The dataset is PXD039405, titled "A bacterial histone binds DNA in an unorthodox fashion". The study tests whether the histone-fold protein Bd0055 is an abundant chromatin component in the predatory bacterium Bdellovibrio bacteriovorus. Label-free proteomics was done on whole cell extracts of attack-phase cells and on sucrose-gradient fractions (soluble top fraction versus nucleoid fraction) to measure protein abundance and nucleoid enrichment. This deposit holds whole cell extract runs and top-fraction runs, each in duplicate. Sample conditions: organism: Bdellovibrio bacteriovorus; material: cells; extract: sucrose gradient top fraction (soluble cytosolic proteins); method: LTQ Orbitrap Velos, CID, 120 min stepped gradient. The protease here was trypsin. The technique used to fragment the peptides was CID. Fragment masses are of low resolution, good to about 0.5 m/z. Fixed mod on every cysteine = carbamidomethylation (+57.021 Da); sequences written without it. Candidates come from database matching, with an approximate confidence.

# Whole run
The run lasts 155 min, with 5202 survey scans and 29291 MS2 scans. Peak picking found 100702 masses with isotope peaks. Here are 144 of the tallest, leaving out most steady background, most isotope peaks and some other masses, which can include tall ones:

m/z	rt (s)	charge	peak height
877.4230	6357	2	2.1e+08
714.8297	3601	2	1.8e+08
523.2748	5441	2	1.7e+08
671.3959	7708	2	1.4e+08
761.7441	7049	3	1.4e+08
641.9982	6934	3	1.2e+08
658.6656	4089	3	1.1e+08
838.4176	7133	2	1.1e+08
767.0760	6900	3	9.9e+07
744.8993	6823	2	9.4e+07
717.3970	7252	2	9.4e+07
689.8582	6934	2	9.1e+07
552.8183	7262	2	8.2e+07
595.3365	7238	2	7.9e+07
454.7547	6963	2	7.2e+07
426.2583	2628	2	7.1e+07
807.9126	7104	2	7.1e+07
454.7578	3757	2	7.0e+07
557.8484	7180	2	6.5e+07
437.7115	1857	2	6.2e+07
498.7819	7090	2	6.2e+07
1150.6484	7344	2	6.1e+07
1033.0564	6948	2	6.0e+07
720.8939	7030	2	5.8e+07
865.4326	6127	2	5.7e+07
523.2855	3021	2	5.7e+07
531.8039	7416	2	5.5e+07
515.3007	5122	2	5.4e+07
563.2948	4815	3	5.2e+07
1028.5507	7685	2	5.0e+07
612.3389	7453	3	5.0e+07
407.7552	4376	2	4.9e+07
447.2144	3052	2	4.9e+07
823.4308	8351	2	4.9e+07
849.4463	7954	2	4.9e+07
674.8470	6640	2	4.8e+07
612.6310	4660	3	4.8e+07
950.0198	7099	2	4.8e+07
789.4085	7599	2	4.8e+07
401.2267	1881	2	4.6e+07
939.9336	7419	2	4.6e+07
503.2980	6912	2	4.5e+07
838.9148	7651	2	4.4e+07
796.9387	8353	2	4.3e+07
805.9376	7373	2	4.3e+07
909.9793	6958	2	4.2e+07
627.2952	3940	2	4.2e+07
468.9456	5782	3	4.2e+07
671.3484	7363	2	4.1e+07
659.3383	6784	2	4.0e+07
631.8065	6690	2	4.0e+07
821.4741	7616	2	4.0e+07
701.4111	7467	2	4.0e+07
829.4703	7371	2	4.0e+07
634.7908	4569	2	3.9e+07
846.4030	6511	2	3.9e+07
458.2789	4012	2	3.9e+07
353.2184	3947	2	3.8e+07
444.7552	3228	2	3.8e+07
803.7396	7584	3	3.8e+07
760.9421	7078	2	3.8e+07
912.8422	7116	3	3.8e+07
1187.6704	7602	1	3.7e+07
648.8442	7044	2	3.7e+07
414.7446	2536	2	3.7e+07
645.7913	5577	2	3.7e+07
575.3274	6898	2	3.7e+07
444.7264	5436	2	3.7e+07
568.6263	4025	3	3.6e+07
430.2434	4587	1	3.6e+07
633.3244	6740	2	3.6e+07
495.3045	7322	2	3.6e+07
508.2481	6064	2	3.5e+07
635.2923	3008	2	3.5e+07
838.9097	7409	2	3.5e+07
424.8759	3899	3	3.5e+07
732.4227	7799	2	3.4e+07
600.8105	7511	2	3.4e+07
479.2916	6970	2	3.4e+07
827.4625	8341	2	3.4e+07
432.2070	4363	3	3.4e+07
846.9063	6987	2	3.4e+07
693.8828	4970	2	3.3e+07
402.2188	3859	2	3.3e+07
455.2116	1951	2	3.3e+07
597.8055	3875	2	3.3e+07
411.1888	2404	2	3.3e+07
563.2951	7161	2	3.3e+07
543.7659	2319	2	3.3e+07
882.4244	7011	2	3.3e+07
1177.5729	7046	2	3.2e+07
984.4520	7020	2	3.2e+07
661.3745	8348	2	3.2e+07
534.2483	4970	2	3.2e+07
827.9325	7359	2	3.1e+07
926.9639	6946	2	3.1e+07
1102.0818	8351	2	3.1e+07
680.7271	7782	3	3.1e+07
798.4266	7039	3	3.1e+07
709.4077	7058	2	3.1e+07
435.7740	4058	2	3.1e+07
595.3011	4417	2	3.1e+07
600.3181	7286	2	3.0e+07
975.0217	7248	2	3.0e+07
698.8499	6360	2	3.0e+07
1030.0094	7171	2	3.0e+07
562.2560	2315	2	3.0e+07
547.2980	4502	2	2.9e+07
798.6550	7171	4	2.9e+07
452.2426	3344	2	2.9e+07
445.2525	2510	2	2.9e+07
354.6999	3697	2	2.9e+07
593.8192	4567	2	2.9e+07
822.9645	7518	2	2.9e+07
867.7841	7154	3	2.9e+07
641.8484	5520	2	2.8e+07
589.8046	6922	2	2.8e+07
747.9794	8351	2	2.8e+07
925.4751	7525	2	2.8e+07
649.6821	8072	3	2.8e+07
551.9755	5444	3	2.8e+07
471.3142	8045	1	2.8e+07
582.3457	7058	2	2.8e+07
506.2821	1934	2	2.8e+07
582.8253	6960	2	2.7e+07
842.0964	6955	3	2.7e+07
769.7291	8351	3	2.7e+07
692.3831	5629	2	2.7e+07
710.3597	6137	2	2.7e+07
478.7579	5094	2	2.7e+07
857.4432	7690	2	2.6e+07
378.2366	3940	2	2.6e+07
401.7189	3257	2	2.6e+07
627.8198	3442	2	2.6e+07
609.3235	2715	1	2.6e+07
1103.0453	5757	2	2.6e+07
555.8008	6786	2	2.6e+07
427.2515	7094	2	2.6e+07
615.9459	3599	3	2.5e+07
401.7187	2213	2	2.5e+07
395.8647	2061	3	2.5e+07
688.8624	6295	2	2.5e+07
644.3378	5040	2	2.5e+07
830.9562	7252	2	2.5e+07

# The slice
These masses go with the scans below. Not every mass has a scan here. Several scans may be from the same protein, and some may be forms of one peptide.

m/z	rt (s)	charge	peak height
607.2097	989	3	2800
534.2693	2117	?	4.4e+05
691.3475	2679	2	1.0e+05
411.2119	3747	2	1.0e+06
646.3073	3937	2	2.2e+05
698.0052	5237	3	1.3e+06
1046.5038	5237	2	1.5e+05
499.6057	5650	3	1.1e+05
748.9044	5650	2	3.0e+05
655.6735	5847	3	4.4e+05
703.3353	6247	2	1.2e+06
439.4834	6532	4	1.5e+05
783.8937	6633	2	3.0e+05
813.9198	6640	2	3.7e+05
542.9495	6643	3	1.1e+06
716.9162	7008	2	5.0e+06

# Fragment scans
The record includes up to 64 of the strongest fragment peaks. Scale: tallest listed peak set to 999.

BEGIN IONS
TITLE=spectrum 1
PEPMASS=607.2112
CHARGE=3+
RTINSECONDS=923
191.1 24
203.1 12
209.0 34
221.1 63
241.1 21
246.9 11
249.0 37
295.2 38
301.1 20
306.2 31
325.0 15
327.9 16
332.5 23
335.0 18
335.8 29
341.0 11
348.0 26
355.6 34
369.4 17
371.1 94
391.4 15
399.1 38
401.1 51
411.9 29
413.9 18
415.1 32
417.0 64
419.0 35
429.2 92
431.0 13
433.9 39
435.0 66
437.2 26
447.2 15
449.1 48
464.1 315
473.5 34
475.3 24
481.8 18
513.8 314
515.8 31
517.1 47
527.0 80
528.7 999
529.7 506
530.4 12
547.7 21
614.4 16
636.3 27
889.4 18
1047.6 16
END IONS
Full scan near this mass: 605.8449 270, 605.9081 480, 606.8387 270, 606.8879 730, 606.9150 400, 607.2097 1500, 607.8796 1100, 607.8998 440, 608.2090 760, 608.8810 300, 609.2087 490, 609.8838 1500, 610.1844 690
Proposed peptide: unassigned

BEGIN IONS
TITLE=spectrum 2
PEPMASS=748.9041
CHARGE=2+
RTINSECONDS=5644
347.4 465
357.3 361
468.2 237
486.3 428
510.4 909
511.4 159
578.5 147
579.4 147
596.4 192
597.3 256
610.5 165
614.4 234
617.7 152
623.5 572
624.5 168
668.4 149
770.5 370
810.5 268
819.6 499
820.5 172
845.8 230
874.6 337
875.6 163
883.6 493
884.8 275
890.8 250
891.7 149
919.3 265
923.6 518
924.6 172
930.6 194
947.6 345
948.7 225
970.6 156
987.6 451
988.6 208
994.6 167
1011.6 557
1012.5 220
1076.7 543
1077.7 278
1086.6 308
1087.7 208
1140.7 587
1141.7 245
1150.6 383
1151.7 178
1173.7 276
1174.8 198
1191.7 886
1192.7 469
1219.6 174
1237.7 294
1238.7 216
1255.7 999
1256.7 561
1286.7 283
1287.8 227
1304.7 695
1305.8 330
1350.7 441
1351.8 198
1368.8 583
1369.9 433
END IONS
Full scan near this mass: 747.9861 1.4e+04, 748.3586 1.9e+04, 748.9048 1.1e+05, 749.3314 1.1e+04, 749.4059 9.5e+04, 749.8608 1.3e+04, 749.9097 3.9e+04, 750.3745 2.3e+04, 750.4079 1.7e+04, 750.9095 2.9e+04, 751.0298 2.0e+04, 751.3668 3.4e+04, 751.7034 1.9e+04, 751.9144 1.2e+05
Proposed peptide: KLDEQLM[Oxidation]IYSLK (prob. 0.99)
Explained peaks: y10+ = 1255.7 | y4+ = 510.4 | y9+ = 1140.7 | y11+ = 1368.8 | y5+ = 623.5 | y10+ iso1 = 1256.7 | y8+ = 1011.6 | y7+ = 883.6 | y3+ = 347.4 | b8+ = 987.6 | b11+ = 1350.7 | y11+ iso1 = 1369.9 | b4+ = 486.3 | b9+ = 1150.6 | y6+ = 770.5 | b3+ = 357.3 | b7+ = 874.6 | b10+ = 1237.7 | y7+ iso1 = 884.8 | b5-NH3+ = 597.3 | y9+ iso1 = 1141.7 | b5+ = 614.4 | y8+ iso1 = 1012.5 | b8+ iso1 = 988.6 | b5-H2O+ = 596.4 | b9+ iso1 = 1151.7 | b10-H2O+ = 1219.6 | y5+ iso1 = 624.5 | y8-NH3+ = 994.6 | b7+ iso1 = 875.6 | y4+ iso1 = 511.4 | b8-NH3+ = 970.6

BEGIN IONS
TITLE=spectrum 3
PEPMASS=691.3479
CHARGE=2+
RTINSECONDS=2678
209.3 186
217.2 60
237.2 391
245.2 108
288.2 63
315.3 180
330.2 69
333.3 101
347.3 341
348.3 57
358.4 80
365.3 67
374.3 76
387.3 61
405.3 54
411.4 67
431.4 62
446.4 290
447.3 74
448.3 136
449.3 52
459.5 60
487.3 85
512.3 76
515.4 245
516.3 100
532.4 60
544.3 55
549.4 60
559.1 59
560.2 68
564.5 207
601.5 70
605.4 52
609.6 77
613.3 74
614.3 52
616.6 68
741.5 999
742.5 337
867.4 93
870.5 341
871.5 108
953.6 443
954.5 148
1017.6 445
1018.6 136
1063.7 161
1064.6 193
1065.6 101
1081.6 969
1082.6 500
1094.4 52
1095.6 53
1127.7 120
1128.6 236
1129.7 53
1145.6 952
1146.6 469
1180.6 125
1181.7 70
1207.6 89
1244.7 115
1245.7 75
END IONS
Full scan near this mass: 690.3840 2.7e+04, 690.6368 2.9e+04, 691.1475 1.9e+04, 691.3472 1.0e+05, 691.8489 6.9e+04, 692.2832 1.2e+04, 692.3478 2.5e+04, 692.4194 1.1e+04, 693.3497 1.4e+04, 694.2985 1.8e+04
Proposed peptide: HVQM[Oxidation]EPEQVLR (prob. 0.99)
Explained peaks: y6+ = 741.5 | y9+ = 1145.6 | y9+ iso1 = 1146.6 | y8+ = 1017.6 | b2+ = 237.2 | y7+ = 870.5 | b3-H2O+ = 347.3 | y6+ iso1 = 742.5 | y4+ = 515.4 | y9-NH3+ = 1128.6 | y9-H2O++ = 564.5 | a2+ = 209.3 | y8+ iso1 = 1018.6 | y10+ = 1244.7 | y7+ iso1 = 871.5 | y4+ iso1 = 516.3 | b7+ = 867.4 | b10+ = 1207.6 | b4+ = 512.3 | y10+ iso1 = 1245.7 | a5+ = 613.3 | b3+ = 365.3 | y2+ = 288.2 | y3+ = 387.3 | y9-NH3+ iso1 = 1129.7 | b9+ = 1094.4

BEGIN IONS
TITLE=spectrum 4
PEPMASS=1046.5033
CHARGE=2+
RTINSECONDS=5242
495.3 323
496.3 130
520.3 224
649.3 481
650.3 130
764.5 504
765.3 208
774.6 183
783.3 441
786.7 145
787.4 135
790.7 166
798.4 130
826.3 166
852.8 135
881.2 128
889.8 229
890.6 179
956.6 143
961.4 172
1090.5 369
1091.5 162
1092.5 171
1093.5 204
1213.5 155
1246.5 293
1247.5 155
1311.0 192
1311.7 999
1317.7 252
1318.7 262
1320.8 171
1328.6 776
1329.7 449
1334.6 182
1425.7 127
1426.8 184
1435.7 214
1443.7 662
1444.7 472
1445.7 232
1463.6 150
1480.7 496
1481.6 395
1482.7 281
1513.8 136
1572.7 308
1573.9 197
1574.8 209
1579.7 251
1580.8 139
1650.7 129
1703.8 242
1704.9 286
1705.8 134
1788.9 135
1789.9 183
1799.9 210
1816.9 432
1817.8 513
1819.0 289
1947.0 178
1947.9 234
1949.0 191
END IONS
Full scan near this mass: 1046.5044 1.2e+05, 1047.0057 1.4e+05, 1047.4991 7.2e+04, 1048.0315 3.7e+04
Proposed peptide: EALQAVYARPNDDEMIEK (prob. 0.99)
Explained peaks: b12+ = 1328.6 | b13+ = 1443.7 | b16+ iso1 = 1817.8 | y6+ = 764.5 | y12+ = 1480.7 | y5+ = 649.3 | b13+ iso1 = 1444.7 | b12+ iso1 = 1329.7 | b16+ = 1816.9 | y12+ iso1 = 1481.6 | y9+ = 1090.5 | b5-H2O+ = 495.3 | b14+ = 1572.7 | y10+ = 1246.5 | b15+ iso1 = 1704.9 | y11+ iso1 = 1318.7 | y11+ = 1317.7 | y13+ = 1579.7 | b15+ = 1703.8 | y4+ = 520.3 | b16-NH3+ = 1799.9 | y6+ iso1 = 765.3 | b14+ iso1 = 1573.9 | y13++ = 790.7 | y9+ iso1 = 1091.5 | y10+ iso1 = 1247.5 | b11+ = 1213.5 | y13+ iso1 = 1580.8 | a16+ = 1788.9 | y5+ iso1 = 650.3 | y14+ = 1650.7 | b13-H2O+ = 1425.7

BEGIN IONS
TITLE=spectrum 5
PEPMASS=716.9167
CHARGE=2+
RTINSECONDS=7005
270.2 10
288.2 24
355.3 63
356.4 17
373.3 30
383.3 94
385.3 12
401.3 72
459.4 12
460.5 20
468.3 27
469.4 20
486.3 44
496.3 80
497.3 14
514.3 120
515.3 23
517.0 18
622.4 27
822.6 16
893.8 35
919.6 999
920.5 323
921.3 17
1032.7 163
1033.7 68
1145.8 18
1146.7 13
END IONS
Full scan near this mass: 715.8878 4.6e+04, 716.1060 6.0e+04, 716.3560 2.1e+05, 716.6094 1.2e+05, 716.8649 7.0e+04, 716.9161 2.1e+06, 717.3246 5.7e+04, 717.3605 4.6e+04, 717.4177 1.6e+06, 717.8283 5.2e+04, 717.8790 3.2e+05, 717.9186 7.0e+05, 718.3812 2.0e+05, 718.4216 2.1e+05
Proposed peptide: RMLIARVATM[Oxidation]VR (prob. 0.50)
Explained peaks: y8+ = 919.6 | y8+ iso1 = 920.5 | y9+ = 1032.7 | b4+ = 514.3 | b3-H2O+ = 383.3 | b4-H2O+ = 496.3 | b3+ = 401.3 | y9+ iso1 = 1033.7 | a4+ = 486.3 | a3+ = 373.3 | b2+ = 288.2 | b4+ iso1 = 515.3 | y8++ = 460.5 | b7-H2O+ = 822.6 | b2-H2O+ = 270.2

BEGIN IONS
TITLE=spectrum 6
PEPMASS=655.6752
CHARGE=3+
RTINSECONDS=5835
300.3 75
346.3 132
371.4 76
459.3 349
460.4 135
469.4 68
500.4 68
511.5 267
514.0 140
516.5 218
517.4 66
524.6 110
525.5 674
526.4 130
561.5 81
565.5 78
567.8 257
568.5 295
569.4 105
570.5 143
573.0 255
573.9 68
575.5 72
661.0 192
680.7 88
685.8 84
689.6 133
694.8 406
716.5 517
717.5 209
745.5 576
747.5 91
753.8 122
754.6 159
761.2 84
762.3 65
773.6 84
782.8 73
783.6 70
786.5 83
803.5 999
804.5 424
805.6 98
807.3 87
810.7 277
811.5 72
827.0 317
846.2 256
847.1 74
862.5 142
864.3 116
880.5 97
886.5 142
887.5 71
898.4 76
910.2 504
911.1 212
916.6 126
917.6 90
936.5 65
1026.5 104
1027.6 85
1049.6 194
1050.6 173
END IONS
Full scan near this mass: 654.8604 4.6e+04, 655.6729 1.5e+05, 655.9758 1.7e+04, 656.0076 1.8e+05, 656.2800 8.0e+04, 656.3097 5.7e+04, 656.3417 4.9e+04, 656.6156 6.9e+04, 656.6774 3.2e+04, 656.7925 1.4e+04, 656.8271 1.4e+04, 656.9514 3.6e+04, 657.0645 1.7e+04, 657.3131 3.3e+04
Proposed peptide: IERGEGPFYLSAGEIAQK (prob. 0.99)
Explained peaks: y8+ = 803.5 | b9++ = 525.5 | y7+ = 716.5 | b17++ = 910.2 | y8+ iso1 = 804.5 | y4+ = 459.3 | b15++ = 810.7 | b16++ = 846.2 | b10-H2O++ = 573.0 | b9-H2O++ = 516.5 | y7+ iso1 = 717.5 | b9+ = 1049.6 | b12++ = 661.0 | b8+ = 886.5 | y4+ iso1 = 460.4 | b13++ = 689.6 | y3+ = 346.3 | y9+ = 916.6 | b14++ = 753.8 | y9+ iso1 = 917.6 | y8-NH3+ = 786.5 | a3+ = 371.4 | b8+ iso1 = 887.5

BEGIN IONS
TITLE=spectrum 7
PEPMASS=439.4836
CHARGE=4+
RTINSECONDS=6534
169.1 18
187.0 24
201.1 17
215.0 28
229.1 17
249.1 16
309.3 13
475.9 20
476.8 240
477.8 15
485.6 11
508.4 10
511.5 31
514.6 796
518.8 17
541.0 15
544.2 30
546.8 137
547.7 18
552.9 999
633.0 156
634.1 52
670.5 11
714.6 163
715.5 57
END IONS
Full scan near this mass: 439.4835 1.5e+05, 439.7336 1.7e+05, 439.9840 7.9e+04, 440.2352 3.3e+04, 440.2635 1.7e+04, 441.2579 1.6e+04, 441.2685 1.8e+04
Proposed peptide: no peptide assigned

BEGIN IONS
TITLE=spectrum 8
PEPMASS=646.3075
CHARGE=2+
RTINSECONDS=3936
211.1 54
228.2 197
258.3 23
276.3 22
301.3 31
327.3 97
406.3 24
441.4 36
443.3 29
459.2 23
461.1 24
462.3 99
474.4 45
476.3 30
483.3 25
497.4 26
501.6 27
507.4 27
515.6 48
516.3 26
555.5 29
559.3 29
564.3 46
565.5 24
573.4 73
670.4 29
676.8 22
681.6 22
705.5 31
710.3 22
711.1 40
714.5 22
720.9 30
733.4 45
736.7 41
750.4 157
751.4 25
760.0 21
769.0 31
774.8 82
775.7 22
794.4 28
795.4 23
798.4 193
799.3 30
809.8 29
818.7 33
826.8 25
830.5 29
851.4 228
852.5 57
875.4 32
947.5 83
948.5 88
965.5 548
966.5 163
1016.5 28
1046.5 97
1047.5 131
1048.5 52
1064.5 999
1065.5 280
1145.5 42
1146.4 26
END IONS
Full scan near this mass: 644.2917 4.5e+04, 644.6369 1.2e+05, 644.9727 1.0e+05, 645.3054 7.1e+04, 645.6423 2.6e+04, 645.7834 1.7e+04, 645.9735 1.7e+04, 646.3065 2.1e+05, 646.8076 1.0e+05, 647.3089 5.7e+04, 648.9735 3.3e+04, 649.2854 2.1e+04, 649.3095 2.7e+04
Proposed peptide: VQVNTQCWEK (prob. 0.99)
Explained peaks: y8+ = 1064.5 | y7+ = 965.5 | y8+ iso1 = 1065.5 | y6+ = 851.4 | b2+ = 228.2 | y7+ iso1 = 966.5 | y5+ = 750.4 | y8-NH3+ = 1047.5 | y3+ = 462.3 | y8-H2O+ = 1046.5 | b3+ = 327.3 | y7-NH3+ = 948.5 | y7-H2O+ = 947.5 | y6+ iso1 = 852.5 | b2-NH3+ = 211.1 | y8-NH3+ iso1 = 1048.5 | y5-NH3+ = 733.4 | b9+ = 1145.5 | b4+ = 441.4 | b6+ = 670.4 | b7+ = 830.5 | b8+ = 1016.5 | b9+ iso1 = 1146.4 | y7++ = 483.3 | y5+ iso1 = 751.4 | y2+ = 276.3

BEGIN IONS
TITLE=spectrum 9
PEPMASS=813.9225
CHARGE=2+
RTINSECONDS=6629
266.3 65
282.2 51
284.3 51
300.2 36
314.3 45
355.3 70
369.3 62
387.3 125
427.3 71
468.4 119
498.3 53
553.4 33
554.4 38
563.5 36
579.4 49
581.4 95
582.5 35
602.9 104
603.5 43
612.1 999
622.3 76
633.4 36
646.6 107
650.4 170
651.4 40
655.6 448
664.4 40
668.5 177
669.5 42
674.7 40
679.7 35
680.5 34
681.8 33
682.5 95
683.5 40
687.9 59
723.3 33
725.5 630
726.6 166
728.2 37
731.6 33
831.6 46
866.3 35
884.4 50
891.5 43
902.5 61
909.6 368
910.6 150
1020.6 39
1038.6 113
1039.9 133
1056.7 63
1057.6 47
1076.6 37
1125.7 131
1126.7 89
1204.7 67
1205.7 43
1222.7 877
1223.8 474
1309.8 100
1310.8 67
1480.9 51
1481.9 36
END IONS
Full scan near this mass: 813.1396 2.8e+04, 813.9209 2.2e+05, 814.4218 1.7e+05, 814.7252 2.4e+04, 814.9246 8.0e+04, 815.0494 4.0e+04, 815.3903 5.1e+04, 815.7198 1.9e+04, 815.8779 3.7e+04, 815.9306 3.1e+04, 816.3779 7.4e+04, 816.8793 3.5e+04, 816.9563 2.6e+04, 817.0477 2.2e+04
Proposed peptide: DTTSPSEIAGSILAHK (prob. 0.99)
Explained peaks: y12++ = 612.1 | y12+ = 1222.7 | y7+ = 725.5 | y12+ iso1 = 1223.8 | y13++ = 655.6 | y9+ = 909.6 | y6+ = 668.5 | y6-H2O+ = 650.4 | y7+ iso1 = 726.6 | y9+ iso1 = 910.6 | y11+ = 1125.7 | b4-H2O+ = 387.3 | y4+ = 468.4 | y10+ = 1038.6 | y13-H2O++ = 646.6 | y12-H2O++ = 602.9 | y13+ = 1309.8 | y5+ = 581.4 | y11+ iso1 = 1126.7 | y3+ = 355.3 | y13+ iso1 = 1310.8 | y12-H2O+ = 1204.7 | y2-H2O+ = 266.3 | b9+ = 902.5 | y2+ = 284.3 | b15+ = 1480.9 | y6+ iso1 = 669.5 | y10-H2O+ = 1020.6 | b15+ iso1 = 1481.9 | b3-H2O+ = 300.2 | y5+ iso1 = 582.5

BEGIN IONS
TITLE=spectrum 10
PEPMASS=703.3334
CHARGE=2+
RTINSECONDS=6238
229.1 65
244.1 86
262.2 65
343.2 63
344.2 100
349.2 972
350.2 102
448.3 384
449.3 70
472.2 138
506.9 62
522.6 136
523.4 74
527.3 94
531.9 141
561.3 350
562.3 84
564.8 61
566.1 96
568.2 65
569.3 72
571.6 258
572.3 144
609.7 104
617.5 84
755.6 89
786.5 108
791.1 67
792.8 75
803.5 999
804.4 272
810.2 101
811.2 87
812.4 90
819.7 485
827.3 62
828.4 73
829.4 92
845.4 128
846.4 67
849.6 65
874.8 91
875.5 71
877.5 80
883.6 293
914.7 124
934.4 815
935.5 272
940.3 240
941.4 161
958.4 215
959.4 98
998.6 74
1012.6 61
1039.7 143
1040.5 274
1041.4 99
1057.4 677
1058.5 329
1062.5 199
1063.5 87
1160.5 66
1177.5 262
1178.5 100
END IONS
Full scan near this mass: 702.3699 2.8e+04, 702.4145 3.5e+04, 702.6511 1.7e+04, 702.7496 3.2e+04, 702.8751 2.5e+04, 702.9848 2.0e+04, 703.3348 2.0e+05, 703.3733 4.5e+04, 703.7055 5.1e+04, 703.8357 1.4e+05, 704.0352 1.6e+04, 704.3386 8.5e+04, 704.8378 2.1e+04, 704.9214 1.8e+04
Proposed peptide: DLDQMNQLVSDK (prob. 0.99)
Explained peaks: y7+ = 803.5 | y3+ = 349.2 | y8+ = 934.4 | b9+ = 1057.4 | y4+ = 448.3 | y5+ = 561.3 | b9+ iso1 = 1058.5 | b9-NH3+ = 1040.5 | y7+ iso1 = 804.4 | y8+ iso1 = 935.5 | y10+ = 1177.5 | b8+ = 958.4 | y9+ = 1062.5 | y9++ = 531.9 | b4+ = 472.2 | b7+ = 845.4 | y3+ iso1 = 350.2 | y10+ iso1 = 1178.5 | b3+ = 344.2 | b9-NH3+ iso1 = 1041.4 | b8+ iso1 = 959.4 | y9+ iso1 = 1063.5 | y2-H2O+ = 244.1 | y5+ iso1 = 562.3 | b7-NH3+ = 828.4 | y4+ iso1 = 449.3 | b7+ iso1 = 846.4 | y10-NH3+ = 1160.5 | b2+ = 229.1 | y2+ = 262.2 | b7-H2O+ = 827.3

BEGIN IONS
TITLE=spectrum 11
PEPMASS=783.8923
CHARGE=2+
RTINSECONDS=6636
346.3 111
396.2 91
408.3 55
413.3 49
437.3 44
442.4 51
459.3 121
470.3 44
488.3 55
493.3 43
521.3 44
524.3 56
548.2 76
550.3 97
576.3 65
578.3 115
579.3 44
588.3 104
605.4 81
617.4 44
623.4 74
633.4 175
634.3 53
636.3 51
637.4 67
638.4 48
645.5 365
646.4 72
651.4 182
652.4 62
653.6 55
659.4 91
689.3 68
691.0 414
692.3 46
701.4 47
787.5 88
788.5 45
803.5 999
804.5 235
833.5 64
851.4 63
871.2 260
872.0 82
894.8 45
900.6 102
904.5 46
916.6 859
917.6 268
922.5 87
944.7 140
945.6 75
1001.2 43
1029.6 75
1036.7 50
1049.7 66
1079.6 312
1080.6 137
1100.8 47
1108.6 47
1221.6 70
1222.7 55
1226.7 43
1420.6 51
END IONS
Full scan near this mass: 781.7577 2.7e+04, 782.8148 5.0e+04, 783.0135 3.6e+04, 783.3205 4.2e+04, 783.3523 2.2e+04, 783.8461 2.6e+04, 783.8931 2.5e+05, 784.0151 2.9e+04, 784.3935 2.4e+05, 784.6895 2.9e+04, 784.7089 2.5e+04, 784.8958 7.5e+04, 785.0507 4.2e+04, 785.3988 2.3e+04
Relative to scan 6, the neutral mass is about 398.23 Da lighter. Recurring here: scan 6's y3+, y4+, y8+ and y9+. Moved by the same mass: scan 6's b8+ to 488.3 (b5+ here), b9+ to 651.4 (b6+ here).
Proposed peptide: GEGPFYLSAGEIAQK (prob. 0.99)
Explained peaks: y8+ = 803.5 | y9+ = 916.6 | y13++ = 691.0 | y6+ = 645.5 | y10+ = 1079.6 | y9+ iso1 = 917.6 | y8+ iso1 = 804.5 | b6+ = 651.4 | b6-H2O+ = 633.4 | y10+ iso1 = 1080.6 | y4+ = 459.3 | y3+ = 346.3 | y5+ = 588.3 | b9+ = 922.5 | a6+ = 623.4 | y6+ iso1 = 646.4 | b12+ = 1221.6 | b8-H2O+ = 833.5 | b8+ = 851.4 | b6+ iso1 = 652.4 | b5+ = 488.3 | b12+ iso1 = 1222.7 | b14+ = 1420.6 | y4-NH3+ = 442.4 | b11+ = 1108.6 | b9-H2O+ = 904.5 | b5-H2O+ = 470.3 | y11+ = 1226.7

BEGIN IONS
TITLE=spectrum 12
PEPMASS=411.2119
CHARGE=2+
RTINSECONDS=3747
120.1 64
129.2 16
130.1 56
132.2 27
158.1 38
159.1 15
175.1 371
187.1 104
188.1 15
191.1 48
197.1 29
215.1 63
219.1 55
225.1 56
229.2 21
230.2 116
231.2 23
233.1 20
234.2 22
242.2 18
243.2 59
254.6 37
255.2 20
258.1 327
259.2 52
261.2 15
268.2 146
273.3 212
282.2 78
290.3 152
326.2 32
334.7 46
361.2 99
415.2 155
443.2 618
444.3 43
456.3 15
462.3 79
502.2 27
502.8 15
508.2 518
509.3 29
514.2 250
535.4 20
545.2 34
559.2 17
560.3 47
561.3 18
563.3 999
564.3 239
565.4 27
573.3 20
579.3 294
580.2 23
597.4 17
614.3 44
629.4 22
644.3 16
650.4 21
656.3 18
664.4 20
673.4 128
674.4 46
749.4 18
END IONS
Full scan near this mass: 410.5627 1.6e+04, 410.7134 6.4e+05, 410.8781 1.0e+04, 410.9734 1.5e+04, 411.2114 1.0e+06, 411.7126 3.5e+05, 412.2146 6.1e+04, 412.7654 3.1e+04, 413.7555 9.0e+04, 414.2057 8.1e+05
Proposed peptide: ELAFADR (prob. 0.99)
Explained peaks: b4-H2O+ = 443.2 | y4+ = 508.2 | y1+ = 175.1 | y5+ = 579.3 | b5-H2O+ = 514.2 | y2+ or y5++ = 290.3 | y3+ = 361.2 | imm(F) = 120.1 | a2+ = 215.1 | b2+ = 243.2 | b2-H2O+ = 225.1 | b4-H2O+ iso1 = 444.3 | y1-NH3+ = 158.1 | y4+ iso1 = 509.3 | y5+ iso1 = 580.2 | b6-H2O+ = 629.4

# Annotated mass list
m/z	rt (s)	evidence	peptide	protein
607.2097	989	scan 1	unlabelled	-
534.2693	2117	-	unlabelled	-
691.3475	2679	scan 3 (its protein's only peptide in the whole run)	HVQM[Oxidation]EPEQVLR	Tetrapyrrole methylase family protein/MazG family protein (Q6MMY5) (rests on one peptide)
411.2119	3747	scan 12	ELAFADR	Uncharacterized protein (Q6MND9)
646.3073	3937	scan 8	VQVNTQCWEK	Uncharacterized protein (Q6MND9)
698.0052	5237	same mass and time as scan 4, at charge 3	EALQAVYARPNDDEMIEK	Uncharacterized protein (Q6MPQ7)
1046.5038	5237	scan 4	EALQAVYARPNDDEMIEK	Uncharacterized protein (Q6MPQ7)
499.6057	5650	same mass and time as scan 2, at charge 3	KLDEQLM[Oxidation]IYSLK	Uncharacterized protein (Q6MND9)
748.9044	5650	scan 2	KLDEQLM[Oxidation]IYSLK	Uncharacterized protein (Q6MND9)
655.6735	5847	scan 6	IERGEGPFYLSAGEIAQK	Uncharacterized protein (Q6MND9)
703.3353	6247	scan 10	DLDQMNQLVSDK	Uncharacterized protein (Q6MPQ7)
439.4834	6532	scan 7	unlabelled	-
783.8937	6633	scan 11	GEGPFYLSAGEIAQK	Uncharacterized protein (Q6MND9)
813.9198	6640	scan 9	DTTSPSEIAGSILAHK	Uncharacterized protein (Q6MPQ7)
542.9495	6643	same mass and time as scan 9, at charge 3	DTTSPSEIAGSILAHK	Uncharacterized protein (Q6MPQ7)
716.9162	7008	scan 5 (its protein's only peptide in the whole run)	RMLIARVATM[Oxidation]VR (uncertain)	waaP, if the peptide is right (rests on one peptide)

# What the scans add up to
- Scans 2, 6, 8, 11 and 12: 5 peptides of Uncharacterized protein (Bd1319, Q6MND9). These scans cover residues 54-60, 233-242 and 278-307 of its 310 residues.
- Scans 4, 9 and 10: 3 peptides of Uncharacterized protein (Bd0790, Q6MPQ7). These scans cover residues 35-46, 63-80 and 174-189 of its 205 residues.